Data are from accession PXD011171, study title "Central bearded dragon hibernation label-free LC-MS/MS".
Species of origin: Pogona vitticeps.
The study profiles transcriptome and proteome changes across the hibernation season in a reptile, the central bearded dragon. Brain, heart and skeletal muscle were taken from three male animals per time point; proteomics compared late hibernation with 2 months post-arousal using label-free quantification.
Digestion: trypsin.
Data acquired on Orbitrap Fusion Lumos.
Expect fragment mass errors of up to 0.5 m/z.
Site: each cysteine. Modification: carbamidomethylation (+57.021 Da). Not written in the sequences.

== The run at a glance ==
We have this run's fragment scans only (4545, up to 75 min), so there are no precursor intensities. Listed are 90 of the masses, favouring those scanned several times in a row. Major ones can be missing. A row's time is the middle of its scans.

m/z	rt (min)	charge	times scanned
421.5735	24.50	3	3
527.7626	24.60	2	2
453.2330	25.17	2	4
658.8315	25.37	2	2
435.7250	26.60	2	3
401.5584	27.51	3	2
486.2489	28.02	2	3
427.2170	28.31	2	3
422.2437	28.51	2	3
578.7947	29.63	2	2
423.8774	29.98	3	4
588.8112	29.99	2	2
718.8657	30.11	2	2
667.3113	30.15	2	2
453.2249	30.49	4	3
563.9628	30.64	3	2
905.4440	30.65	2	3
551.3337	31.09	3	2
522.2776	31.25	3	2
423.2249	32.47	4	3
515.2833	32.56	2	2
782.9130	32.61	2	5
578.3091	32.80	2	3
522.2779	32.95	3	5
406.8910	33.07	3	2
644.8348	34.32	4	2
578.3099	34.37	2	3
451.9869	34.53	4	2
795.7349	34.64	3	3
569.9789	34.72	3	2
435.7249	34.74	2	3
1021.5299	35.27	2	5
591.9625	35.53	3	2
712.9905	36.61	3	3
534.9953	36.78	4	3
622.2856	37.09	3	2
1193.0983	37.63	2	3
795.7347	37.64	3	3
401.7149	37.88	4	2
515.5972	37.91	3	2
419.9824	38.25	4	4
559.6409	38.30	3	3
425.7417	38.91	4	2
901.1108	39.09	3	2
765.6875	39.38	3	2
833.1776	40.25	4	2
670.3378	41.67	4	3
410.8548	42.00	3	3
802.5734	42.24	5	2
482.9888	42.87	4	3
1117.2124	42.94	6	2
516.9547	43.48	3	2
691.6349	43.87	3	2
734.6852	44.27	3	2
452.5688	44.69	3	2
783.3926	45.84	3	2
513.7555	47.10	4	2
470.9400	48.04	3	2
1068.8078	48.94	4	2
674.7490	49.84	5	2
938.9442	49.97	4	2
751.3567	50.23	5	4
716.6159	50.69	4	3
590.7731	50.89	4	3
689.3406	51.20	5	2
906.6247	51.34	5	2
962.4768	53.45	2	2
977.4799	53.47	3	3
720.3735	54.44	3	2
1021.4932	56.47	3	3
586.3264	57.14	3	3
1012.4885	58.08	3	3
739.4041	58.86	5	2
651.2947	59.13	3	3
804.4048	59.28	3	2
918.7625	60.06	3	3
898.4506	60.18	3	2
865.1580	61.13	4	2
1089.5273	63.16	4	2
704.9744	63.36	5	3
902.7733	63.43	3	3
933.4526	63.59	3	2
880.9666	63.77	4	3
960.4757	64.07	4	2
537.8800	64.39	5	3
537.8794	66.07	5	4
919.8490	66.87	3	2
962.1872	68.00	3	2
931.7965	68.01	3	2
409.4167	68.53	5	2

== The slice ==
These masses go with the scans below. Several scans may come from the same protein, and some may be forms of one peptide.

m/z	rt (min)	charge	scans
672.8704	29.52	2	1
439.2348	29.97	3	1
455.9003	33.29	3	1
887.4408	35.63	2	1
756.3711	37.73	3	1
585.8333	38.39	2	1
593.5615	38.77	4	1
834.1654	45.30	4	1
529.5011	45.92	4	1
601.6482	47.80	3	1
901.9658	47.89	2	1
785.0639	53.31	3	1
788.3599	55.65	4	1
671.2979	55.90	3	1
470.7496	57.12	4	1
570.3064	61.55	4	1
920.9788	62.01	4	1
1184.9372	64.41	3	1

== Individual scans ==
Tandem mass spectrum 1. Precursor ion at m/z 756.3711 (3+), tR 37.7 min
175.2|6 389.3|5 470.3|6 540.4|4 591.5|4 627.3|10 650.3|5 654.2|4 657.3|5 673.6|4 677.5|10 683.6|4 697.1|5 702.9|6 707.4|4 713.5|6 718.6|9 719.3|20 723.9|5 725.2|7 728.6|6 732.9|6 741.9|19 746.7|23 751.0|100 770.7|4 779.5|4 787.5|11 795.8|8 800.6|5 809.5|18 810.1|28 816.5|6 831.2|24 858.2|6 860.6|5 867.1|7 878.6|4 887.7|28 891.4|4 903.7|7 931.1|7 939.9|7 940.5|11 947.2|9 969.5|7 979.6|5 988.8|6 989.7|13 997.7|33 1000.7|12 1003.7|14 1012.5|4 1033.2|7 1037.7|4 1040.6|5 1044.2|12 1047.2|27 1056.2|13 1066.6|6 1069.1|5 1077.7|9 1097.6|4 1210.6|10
Fragment annotation:
mz,ion
175.2,y1+ +R
677.5,y6+
831.2,y16++
887.7,y17++ +L
969.5,b9+
1040.6,b10+ +A
1097.6,b11+ +G
795.8,b15++
903.7,b17++ +SQ
947.2,b18++ +S
1003.7,b19++ +L
1047.2,b20++ +S
816.5,y7-NH3+
979.6,y8-NH3+
1066.6,y9-NH3+
1210.6,y11-NH3+
627.3,b13-H2O++
Call: YSSRLSSSTAGSSYRSQSLSR
Conf.: 99%
Source protein: Alpha-internexin (INA, A0A6J0TDK1)

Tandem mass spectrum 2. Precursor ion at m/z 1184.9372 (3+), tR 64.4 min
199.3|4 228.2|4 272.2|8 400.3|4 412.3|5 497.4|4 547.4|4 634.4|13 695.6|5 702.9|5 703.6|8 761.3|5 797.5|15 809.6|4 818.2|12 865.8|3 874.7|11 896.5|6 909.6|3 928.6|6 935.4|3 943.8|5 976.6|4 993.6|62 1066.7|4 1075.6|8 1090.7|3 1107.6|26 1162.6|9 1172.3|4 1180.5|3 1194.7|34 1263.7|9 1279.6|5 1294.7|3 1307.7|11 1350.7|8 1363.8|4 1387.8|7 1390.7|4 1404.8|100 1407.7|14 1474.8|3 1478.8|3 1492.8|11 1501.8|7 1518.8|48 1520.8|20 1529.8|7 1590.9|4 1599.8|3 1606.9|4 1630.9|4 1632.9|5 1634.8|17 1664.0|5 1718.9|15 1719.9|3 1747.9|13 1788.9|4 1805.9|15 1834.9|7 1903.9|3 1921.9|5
Fragment annotation:
mz,ion
272.2,y2+ +PR
400.3,y3+ +Q
547.4,y4+ +F
634.4,y5+ +S
797.5,y6+ +Y
896.5,y7+ +V
993.6,y8+ +P
497.4,y8++
1107.6,y9+ +N
1194.7,y10+ +S
1307.7,y11+ +L
1404.8,y12+ +P
702.9,y12++
1518.8,y13+ +N
1718.9,y15+ +SL
1805.9,y16+ +S
1664.0,y30++
928.6,b8+
1075.6,b9+ +F
1162.6,b10+ +S
1263.7,b11+ +T
1350.7,b12+ +S
1407.7,b13+ +G
1520.8,b14+ +I
1634.8,b15+ +N
818.2,b15++
1747.9,b16+ +I
874.7,b16++
1834.9,b17+ +S
1921.9,b18+ +S
976.6,y8-NH3+
1090.7,y9-NH3+
1387.8,y12-NH3+
1501.8,y13-NH3+
1390.7,b13-NH3+
1903.9,b18-H2O+
199.3,a2+
1492.8,a14+
1606.9,a15+
1719.9,y15+ 13C
Call: LLEGEETRFSTSGINISSLNPLSNPVYSFQPR
Conf.: 99%
Source protein: Alpha-internexin (INA, A0A6J0TDK1)

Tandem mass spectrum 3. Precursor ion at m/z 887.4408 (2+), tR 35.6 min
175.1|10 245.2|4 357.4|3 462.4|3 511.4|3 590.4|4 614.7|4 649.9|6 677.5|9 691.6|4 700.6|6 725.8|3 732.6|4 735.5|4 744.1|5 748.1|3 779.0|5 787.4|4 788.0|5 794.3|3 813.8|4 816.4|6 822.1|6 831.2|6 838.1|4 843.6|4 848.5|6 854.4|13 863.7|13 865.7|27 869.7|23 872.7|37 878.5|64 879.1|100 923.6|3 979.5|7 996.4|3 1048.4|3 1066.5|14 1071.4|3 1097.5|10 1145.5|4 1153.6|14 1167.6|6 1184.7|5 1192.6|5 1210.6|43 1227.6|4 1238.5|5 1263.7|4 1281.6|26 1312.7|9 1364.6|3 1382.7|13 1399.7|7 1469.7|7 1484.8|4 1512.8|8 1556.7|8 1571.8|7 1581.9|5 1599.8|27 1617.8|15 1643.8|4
Fragment annotation:
mz,ion
175.1,y1+ +R
462.4,y4+ +SLS
590.4,y5+ +Q
677.5,y6+ +S
1227.6,y11+
649.9,y12++ +A
744.1,y14++ +ST
787.4,y15++ +S
1097.5,b11+
1184.7,b12+ +S
1312.7,b13+ +Q
1512.8,b15+ +SL
1599.8,b16+ +S
245.2,y2-NH3+
816.4,y7-NH3+
979.5,y8-NH3+
1066.5,y9-NH3+
1153.6,y10-NH3+
1210.6,y11-NH3+
1281.6,y12-NH3+
1469.7,y14-NH3+
1556.7,y15-NH3+
1643.8,y16-NH3+
923.6,b10-H2O+
1167.6,b12-NH3+
1581.9,b16-H2O+
1484.8,a15+
1571.8,a16+
1382.7,y13-NH3+ or b14-NH3+
878.5,parent-H2O++
Call: LSSSTAGSSYRSQSLSR
Conf.: 99%
Source protein: Alpha-internexin (INA, A0A6J0TDK1)

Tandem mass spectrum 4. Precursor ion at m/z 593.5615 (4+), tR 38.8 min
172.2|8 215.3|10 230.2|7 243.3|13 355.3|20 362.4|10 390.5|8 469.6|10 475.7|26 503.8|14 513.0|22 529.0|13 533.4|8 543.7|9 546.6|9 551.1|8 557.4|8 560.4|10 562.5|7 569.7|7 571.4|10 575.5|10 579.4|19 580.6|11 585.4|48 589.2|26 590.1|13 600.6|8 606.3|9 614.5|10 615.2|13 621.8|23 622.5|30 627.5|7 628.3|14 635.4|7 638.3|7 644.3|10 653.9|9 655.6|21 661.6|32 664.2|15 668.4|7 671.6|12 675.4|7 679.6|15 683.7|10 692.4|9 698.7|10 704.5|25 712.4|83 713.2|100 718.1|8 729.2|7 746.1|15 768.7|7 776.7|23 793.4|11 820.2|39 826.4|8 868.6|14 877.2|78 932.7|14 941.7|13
Fragment annotation: none
Call: no confident match

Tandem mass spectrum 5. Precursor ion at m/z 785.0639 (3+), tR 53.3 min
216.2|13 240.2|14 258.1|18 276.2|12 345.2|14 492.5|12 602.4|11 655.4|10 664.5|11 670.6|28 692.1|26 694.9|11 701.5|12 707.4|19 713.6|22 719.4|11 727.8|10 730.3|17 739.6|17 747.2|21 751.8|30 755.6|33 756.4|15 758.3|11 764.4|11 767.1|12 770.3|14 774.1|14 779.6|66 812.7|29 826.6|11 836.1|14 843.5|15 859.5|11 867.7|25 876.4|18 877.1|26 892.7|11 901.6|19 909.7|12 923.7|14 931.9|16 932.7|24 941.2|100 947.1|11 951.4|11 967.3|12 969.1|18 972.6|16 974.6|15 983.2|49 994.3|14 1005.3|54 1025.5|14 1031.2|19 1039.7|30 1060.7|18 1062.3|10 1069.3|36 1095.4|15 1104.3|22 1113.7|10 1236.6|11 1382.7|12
Fragment annotation:
mz,ion
276.2,y2+ +EK
492.5,y8++
1382.7,y12+
692.1,y12++
812.7,y14++ +LQ
876.4,y15++ +Q
941.2,y16++ +E
1005.3,y17++ +K
670.6,y17+++
1069.3,y18++ +E
713.6,y18+++
751.8,y19+++ +N
216.2,b2+ +TN
345.2,b3+ +E
602.4,b5+ +KE
730.3,b6+ +Q
843.5,b7+ +L
901.6,b16++
983.2,b17++ +Y
1039.7,b18++ +I
1104.3,b19++ +E
258.1,y2-H2O+
755.6,y13++ or b13-NH3++
Call: TNEKEQLQGLNDRFAGYIEK
Conf.: 99%
Source protein: Alpha-internexin (INA, A0A6J0TDK1)

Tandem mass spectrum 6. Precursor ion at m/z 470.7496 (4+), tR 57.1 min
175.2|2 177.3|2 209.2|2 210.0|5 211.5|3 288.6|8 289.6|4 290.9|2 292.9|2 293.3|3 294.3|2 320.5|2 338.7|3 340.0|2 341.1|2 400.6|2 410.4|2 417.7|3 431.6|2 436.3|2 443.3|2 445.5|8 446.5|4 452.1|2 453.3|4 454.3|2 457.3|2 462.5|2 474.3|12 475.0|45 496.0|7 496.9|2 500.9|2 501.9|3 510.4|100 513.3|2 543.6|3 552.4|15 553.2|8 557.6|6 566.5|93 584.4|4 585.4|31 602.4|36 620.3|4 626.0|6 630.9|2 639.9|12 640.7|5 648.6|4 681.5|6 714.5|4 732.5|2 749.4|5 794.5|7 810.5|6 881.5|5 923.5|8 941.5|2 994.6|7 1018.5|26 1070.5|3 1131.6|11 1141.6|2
Fragment annotation:
mz,ion
175.2,y1+ +R
474.3,y4+ +GEL
602.4,y5+ +Q
749.4,y6+ +F
445.5,b8++
1018.5,b9+ +E
1131.6,b10+ +L
566.5,b10++
639.9,b11++ +F
457.3,y4-NH3+
584.4,y5-H2O+
585.4,y5-NH3+
714.5,y12-H2O++
552.4,y14-NH3+++ or y14-H2O+++
Call: HAEPNRLAELFQGELR
Conf.: 99%
Source protein: Alpha-internexin (INA, A0A6J0TDK1)

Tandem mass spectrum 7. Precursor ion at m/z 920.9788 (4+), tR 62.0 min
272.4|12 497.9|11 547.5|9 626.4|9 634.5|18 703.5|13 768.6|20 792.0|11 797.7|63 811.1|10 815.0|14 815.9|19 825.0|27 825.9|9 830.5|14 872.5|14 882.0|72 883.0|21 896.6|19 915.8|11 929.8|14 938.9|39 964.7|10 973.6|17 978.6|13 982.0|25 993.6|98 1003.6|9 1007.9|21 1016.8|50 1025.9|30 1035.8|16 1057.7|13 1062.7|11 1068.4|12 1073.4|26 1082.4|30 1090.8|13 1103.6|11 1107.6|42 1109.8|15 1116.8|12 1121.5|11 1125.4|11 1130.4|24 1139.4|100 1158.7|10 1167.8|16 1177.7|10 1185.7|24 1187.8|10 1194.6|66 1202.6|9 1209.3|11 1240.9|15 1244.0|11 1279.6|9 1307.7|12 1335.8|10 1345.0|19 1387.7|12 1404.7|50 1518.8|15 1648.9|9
Compared with scan 2, this peptide measures about 128.10 Da heavier. The peaks in common include scan 2's y6+, y7+, y8+, y9+, y10+, y11+, y12+ and y13+. Shifted by that mass, divided by the ion's charge: that scan's b14+ to 1648.9 (b15+ here), b15++ to 882.0 (b16++ here), b16++ to 938.9 (b17++ here).
Fragment annotation:
mz,ion
272.4,y2+ +PR
547.5,y4+ +FQ
634.5,y5+ +S
797.7,y6+ +Y
896.6,y7+ +V
993.6,y8+ +P
1107.6,y9+ +N
1194.6,y10+ +S
1307.7,y11+ +L
1404.7,y12+ +P
1518.8,y13+ +N
1109.8,y30+++
768.6,b14++
1648.9,b15+ +I
825.0,b15++
882.0,b16++ +N
938.9,b17++ +I
626.4,b17+++
982.0,b18++ +S
1025.9,b19++ +S
1082.4,b20++ +L
1139.4,b21++ +N
1345.0,b25++
1177.7,y10-NH3+
1185.7,b10-H2O+
1130.4,b21-H2O++
1335.8,b25-H2O++
Call: KLLEGEETRFSTSGINISSLNPLSNPVYSFQPR
Conf.: 99%
Source protein: Alpha-internexin (INA, A0A6J0TDK1)

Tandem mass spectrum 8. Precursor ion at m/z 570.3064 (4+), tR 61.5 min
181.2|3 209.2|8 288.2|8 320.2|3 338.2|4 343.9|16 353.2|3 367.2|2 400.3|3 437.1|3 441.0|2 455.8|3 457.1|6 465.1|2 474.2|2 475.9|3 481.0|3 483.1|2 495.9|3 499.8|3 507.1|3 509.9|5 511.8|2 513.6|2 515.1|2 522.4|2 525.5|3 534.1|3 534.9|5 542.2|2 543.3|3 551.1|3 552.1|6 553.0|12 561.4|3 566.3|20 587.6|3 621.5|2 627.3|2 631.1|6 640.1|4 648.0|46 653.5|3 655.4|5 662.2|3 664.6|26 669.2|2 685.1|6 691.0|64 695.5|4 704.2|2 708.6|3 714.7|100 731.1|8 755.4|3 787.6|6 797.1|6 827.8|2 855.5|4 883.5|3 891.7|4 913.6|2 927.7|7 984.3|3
Fragment annotation:
mz,ion
288.2,y2+ +LR
343.9,y5++ +LRE
731.1,y12++
648.0,y16+++
691.0,y17+++ +E
714.7,y18+++ +A
209.2,b2+ +HA
338.2,b3+ +E
664.6,b17+++
320.2,b3-H2O+
181.2,a2+
Call: HAEPNRLAELFQGELRELR
Conf.: 99%
Source protein: Alpha-internexin (INA, A0A6J0TDK1)

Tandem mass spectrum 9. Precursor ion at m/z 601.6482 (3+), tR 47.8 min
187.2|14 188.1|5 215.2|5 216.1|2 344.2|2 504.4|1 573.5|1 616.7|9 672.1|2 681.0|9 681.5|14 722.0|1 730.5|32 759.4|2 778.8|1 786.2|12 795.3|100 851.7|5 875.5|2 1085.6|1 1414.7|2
Fragment annotation:
mz,ion
504.4,y4+
875.5,y8+
616.7,y11++ +SLR
681.0,y12++ +E
730.5,y13++ +V
795.3,y14++ +E
851.7,y15++ +L
215.2,b2+ +TL
344.2,b3+ +E
672.1,y12-H2O++
786.2,y14-H2O++
187.2,a2+
Call: TLEVESLRGANESLER
Conf.: 90%
Source protein: Alpha-internexin (INA, A0A6J0TDK1)

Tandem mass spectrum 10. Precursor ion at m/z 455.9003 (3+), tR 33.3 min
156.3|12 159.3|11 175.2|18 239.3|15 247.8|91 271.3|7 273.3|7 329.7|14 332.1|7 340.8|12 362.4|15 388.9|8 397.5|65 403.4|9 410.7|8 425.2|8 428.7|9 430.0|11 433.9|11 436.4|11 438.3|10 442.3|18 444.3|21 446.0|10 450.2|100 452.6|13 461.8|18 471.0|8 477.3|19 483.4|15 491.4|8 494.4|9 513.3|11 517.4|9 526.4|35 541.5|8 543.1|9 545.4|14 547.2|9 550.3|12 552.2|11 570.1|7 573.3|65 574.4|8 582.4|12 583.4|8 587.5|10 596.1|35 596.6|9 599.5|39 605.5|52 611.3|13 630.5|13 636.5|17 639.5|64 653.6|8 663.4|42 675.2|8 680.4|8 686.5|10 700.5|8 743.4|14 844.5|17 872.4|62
Fragment annotation:
mz,ion
175.2,y1+ +R
494.4,y3+ +YR
247.8,y3++
680.4,y5+ +GE
340.8,y5++
397.5,y6++ +I
461.8,y7++ +E
526.4,y8++ +E
444.3,b4+
573.3,b5+ +E
686.5,b6+ +I
743.4,b7+ +G
872.4,b8+ +E
596.6,b10++ +YR
450.2,parent-H2O+++
574.4,b5+ 13C
Call: ASREEIGEYRR
Conf.: 99%
Source protein: Alpha-internexin (INA, A0A6J0TDK1)

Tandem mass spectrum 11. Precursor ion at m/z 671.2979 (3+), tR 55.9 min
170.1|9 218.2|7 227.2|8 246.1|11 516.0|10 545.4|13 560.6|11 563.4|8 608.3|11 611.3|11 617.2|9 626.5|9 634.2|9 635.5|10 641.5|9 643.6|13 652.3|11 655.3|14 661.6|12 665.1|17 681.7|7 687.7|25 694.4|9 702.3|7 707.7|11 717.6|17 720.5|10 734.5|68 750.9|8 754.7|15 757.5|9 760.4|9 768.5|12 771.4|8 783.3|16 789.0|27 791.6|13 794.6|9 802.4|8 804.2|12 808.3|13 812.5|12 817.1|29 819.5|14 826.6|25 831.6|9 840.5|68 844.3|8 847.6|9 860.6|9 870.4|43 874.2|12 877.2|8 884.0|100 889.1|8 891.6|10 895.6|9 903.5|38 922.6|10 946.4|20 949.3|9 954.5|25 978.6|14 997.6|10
Fragment annotation:
mz,ion
563.4,y4+
694.4,y5+ +M
808.3,y6+ +N
734.5,y11++
840.5,y13++ +PD
884.0,y14++ +S
949.3,y15++ +M
246.1,b2+ +NM
218.2,a2+
545.4,b5+ or y4-H2O+
Call: NMSPDLRQDFNMMEQR
Conf.: 99%
Source protein: Gamma-adducin isoform X1 (ADD3, A0A6J0SKV8)

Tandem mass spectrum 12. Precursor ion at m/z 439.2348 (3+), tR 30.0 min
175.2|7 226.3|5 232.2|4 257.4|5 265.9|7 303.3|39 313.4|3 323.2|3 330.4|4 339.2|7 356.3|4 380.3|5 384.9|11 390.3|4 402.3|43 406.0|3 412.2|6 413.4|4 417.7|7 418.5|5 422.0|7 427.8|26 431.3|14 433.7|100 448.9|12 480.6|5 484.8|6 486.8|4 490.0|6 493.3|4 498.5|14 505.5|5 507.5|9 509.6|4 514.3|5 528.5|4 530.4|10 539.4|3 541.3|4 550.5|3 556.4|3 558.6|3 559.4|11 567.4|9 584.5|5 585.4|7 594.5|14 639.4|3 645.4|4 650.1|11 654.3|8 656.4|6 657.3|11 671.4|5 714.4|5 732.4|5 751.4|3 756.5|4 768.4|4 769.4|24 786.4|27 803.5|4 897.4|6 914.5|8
Fragment annotation:
mz,ion
175.2,y1+ +R
232.2,y2+ +G
303.3,y3+ +A
402.3,y4+ +V
530.4,y5+ +K
645.4,y6+ +D
323.2,y6++
732.4,y7+ +S
594.5,y11++
356.3,b3+ +QAR
584.5,b5+ +PM
671.4,b6+ +S
786.4,b7+ +D
914.5,b8+ +K
507.5,b9++ +V
339.2,b3-NH3+
567.4,b5-NH3+
768.4,b7-H2O+
769.4,b7-NH3+
384.9,b7-H2O++
448.9,b8-H2O++
498.5,b9-H2O++
433.7,parent-H2O+++
Call: QARPMSDKVAGR
Conf.: 99%
Source protein: Kinesin-like protein KIF21A isoform X3 (KIF21A, A0ABM5GGF4)

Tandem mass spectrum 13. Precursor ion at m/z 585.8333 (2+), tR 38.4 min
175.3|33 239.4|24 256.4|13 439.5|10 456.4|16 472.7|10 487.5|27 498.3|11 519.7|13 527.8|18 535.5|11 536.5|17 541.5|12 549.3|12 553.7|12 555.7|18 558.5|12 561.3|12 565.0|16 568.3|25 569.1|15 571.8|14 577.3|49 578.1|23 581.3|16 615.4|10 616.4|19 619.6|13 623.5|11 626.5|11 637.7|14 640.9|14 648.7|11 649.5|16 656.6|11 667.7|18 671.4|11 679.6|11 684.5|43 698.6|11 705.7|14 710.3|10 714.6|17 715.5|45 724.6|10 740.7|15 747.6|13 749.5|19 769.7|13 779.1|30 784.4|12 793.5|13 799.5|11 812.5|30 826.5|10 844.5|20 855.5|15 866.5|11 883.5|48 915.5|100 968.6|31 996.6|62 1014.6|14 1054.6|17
Fragment annotation:
mz,ion
175.3,y1+ +R
616.4,y5+
715.5,y6+ +V
844.5,y7+ +E
915.5,y8+ +A
536.5,y9++ +R
456.4,b4+
684.5,b6+ +VE
812.5,b7+ +Q
883.5,b8+ +A
996.6,b9+ +L
826.5,y7-H2O+
866.5,b8-NH3+
577.3,parent-H2O++
Call: VRAEVEQALR
Conf.: 99%
Source protein: Alpha-internexin (INA, A0A6J0TDK1)

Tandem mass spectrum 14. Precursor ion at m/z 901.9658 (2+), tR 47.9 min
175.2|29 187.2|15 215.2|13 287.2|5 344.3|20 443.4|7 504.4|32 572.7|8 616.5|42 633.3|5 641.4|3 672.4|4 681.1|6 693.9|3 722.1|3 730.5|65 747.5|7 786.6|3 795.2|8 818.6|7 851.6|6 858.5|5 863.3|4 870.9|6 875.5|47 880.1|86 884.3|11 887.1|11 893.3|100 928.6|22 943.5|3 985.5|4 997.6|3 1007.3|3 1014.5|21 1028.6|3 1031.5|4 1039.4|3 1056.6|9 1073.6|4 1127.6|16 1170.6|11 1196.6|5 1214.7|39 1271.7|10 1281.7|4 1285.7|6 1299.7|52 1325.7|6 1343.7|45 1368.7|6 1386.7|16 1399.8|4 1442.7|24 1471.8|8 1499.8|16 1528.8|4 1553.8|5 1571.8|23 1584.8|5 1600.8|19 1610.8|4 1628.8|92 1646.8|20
Same neutral mass as scan 9, at another charge and at about the same time. The peaks in common include scan 9's b3+, y4+, y8+, y11++, y12++, y13++, y14++ and y15++.
Fragment annotation:
mz,ion
175.2,y1+ +R
504.4,y4+ +SLE
633.3,y5+ +E
747.5,y6+ +N
818.6,y7+ +A
875.5,y8+ +G
1031.5,y9+ +R
616.5,y11++ +SL
681.1,y12++ +E
730.5,y13++ +V
795.2,y14++ +E
851.6,y15++ +L
215.2,b2+ +TL
344.3,b3+ +E
443.4,b4+ +V
928.6,b8+
985.5,b9+ +G
1056.6,b10+ +A
1170.6,b11+ +N
1299.7,b12+ +E
1386.7,b13+ +S
693.9,b13++
1499.8,b14+ +L
1628.8,b15+ +E
287.2,y2-NH3+
858.5,y8-NH3+
1014.5,y9-NH3+
1127.6,y10-NH3+
1214.7,y11-NH3+
1343.7,y12-NH3+
1442.7,y13-NH3+
1571.8,y14-NH3+
641.4,b6-H2O+
1281.7,b12-H2O+
1368.7,b13-H2O+
1610.8,b15-H2O+
187.2,a2+
1028.6,a10+
1271.7,a12+
1471.8,a14+
1600.8,a15+
893.3,parent-H2O++
Call: TLEVESLRGANESLER
Conf.: 99%
Source protein: Alpha-internexin (INA, A0A6J0TDK1)

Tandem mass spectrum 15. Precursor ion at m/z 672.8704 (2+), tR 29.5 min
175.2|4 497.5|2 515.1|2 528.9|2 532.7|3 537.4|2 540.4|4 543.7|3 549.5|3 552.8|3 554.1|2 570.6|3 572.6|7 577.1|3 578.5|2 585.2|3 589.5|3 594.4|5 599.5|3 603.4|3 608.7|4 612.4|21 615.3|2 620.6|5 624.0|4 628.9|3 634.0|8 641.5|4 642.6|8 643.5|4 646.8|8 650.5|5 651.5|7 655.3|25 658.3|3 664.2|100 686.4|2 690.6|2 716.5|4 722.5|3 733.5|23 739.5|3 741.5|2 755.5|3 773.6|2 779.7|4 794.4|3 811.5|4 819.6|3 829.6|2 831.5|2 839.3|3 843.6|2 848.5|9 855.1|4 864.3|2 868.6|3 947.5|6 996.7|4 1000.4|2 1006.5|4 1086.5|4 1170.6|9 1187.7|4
Fragment annotation:
mz,ion
175.2,y1+ +R
733.5,y7+
848.5,y8+ +D
947.5,y9+ +V
497.5,b4+
612.4,b5+ +D
811.5,b7+ +QA
868.6,b8+ +G
996.7,b9+ +K
1170.6,b11+ +SS
716.5,y7-NH3+
831.5,y8-NH3+
594.4,b5-H2O+
722.5,b6-H2O+
794.4,b7-NH3+
664.2,parent-H2O++
Call: QIRVDQAGKSSR
Conf.: 99%
Source protein: Cold-inducible RNA-binding protein-like (LOC110081132, A0A6J0U042)

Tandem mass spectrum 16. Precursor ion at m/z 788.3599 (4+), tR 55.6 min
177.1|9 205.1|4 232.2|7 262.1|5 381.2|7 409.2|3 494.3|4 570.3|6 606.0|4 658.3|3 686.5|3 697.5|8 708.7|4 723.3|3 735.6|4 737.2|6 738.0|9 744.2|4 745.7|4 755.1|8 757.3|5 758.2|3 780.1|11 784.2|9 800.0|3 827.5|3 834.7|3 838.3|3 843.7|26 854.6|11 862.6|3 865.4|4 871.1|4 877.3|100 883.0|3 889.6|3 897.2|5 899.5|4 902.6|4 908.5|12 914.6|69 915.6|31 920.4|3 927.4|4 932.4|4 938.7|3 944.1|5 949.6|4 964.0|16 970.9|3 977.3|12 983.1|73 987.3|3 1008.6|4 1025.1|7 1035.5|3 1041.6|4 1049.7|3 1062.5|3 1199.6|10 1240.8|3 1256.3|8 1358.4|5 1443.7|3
Fragment annotation:
mz,ion
232.2,y2+ +GR
1035.5,y10+
697.5,y13++ +AMR
755.1,y14++ +D
854.6,y16++ +AK
1025.1,y19++ +PED
843.7,y22+++ +YCR
877.3,y23+++ +T
964.0,y25+++ +FI
983.1,y26+++ +G
205.1,b2+ +GF
262.1,b3+ +G
409.2,b4+ +F
1199.6,b10+
1443.7,b12+ +ED
177.1,a2+
914.6,b16++ or y24+++
784.2,parent-H2O++++
Call: GFGFITYCRPEDAKDAMRAMNGESVDGR
Conf.: 99%
Source protein: Cold-inducible RNA-binding protein-like (LOC110081132, A0A6J0U042)

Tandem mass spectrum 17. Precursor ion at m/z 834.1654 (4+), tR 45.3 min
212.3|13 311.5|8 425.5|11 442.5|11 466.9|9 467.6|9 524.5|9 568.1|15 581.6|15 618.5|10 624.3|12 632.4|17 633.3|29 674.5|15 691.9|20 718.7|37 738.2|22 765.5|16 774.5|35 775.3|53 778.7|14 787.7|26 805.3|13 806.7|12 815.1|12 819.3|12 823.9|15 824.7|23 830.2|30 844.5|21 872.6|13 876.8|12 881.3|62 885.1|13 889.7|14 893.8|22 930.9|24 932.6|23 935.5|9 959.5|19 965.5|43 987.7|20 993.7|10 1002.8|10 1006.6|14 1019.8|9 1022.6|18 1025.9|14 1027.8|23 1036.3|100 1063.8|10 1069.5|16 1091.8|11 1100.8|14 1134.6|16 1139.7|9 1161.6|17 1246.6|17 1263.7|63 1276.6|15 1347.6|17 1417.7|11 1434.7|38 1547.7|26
Fragment annotation:
mz,ion
932.6,y9+
466.9,y9++
524.5,y10++ +D
1161.6,y11+ +N
1276.6,y12+ +D
1347.6,y13+ +A
674.5,y13++
1434.7,y14+ +S
1547.7,y15+ +L
774.5,y15++
823.9,y16++ +V
881.3,y17++ +N
930.9,y18++ +V
987.7,y19++ +N
1036.3,y20++ +P
1100.8,y21++ +E
889.7,y25+++
1002.8,y28+++ +LPE
1069.5,y30+++ +LS
805.3,b7+
1006.6,b9+ +SN
1134.6,b10+ +Q
568.1,b10++
1263.7,b11+ +E
738.2,b13++ +PN
787.7,b14++ +V
844.5,b15++ +N
1417.7,y14-NH3+
765.5,y15-H2O++
1246.6,b11-NH3+
885.1,b16-H2O++
632.4,y6+ or b11++
Call: KLSLPEHSNQEPNVNVLSADNDGSRAASQQK
Conf.: 99%
Source protein: Kinesin-like protein KIF21A isoform X3 (KIF21A, A0ABM5GGF4)

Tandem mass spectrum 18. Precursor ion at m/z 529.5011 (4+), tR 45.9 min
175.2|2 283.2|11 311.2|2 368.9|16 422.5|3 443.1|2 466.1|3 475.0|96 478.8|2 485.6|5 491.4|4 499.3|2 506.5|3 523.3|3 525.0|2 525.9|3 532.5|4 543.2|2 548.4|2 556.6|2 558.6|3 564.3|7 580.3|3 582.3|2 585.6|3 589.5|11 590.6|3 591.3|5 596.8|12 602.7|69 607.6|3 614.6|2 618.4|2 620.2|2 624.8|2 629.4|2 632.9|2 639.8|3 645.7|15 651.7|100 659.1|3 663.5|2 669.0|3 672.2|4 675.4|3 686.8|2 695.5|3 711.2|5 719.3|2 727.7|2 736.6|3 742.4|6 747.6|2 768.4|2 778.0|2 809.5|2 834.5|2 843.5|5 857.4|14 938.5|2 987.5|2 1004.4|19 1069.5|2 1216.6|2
Fragment annotation:
mz,ion
736.6,y5+
368.9,y5++
475.0,y7++ +PD
532.5,y8++ +D
589.5,y9++ +N
602.7,y14+++
651.7,y15+++ +F
311.2,b2+ +YF
582.3,b4+ +DR
695.5,b5+ +I
809.5,b6+ +N
938.5,b7+ +E
632.9,b10++ +NDP
283.2,a2+
Call: YFDRINENDPDYIRER
Conf.: 99%
Source protein: Gamma-adducin isoform X1 (ADD3, A0A6J0SKV8)

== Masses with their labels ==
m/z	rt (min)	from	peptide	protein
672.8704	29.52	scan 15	QIRVDQAGKSSR	Cold-inducible RNA-binding protein-like (A0A6J0U042)
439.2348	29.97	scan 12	QARPMSDKVAGR	KIF21A
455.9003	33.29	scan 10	ASREEIGEYRR	INA
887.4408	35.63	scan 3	LSSSTAGSSYRSQSLSR	INA
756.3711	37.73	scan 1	YSSRLSSSTAGSSYRSQSLSR	INA
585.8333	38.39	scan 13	VRAEVEQALR	INA
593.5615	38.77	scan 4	unlabelled	-
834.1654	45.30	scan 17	KLSLPEHSNQEPNVNVLSADNDGSRAASQQK	KIF21A
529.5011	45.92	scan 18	YFDRINENDPDYIRER	ADD3
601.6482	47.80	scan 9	TLEVESLRGANESLER	INA
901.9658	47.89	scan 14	TLEVESLRGANESLER	INA
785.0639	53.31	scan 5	TNEKEQLQGLNDRFAGYIEK	INA
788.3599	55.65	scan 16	GFGFITYCRPEDAKDAMRAMNGESVDGR	Cold-inducible RNA-binding protein-like (A0A6J0U042)
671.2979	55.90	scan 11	NMSPDLRQDFNMMEQR	ADD3
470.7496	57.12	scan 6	HAEPNRLAELFQGELR	INA
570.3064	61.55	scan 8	HAEPNRLAELFQGELRELR	INA
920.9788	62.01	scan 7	KLLEGEETRFSTSGINISSLNPLSNPVYSFQPR	INA
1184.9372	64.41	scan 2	LLEGEETRFSTSGINISSLNPLSNPVYSFQPR	INA

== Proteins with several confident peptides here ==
- Scans 1, 2, 3, 5, 6, 7, 8, 9, 10, 13 and 14: 10 peptides of Alpha-internexin (INA, A0A6J0TDK1). These scans cover residues 24-44, 76-95, 117-135, 172-181, 289-299, 305-320 and 380-412 of its 478 residues.
- Scans 11 and 18: 2 peptides of Gamma-adducin isoform X1 (ADD3, A0A6J0SKV8). These scans cover residues 24-55 of its 705 residues.
- Scans 12 and 17: 2 peptides of Kinesin-like protein KIF21A isoform X3 (KIF21A, A0ABM5GGF4). These scans cover residues 835-846 and 850-880 of its 1672 residues.
- Scans 15 and 16: 2 peptides of Cold-inducible RNA-binding protein-like (LOC110081132, A0A6J0U042). These scans cover residues 48-87 of its 148 residues.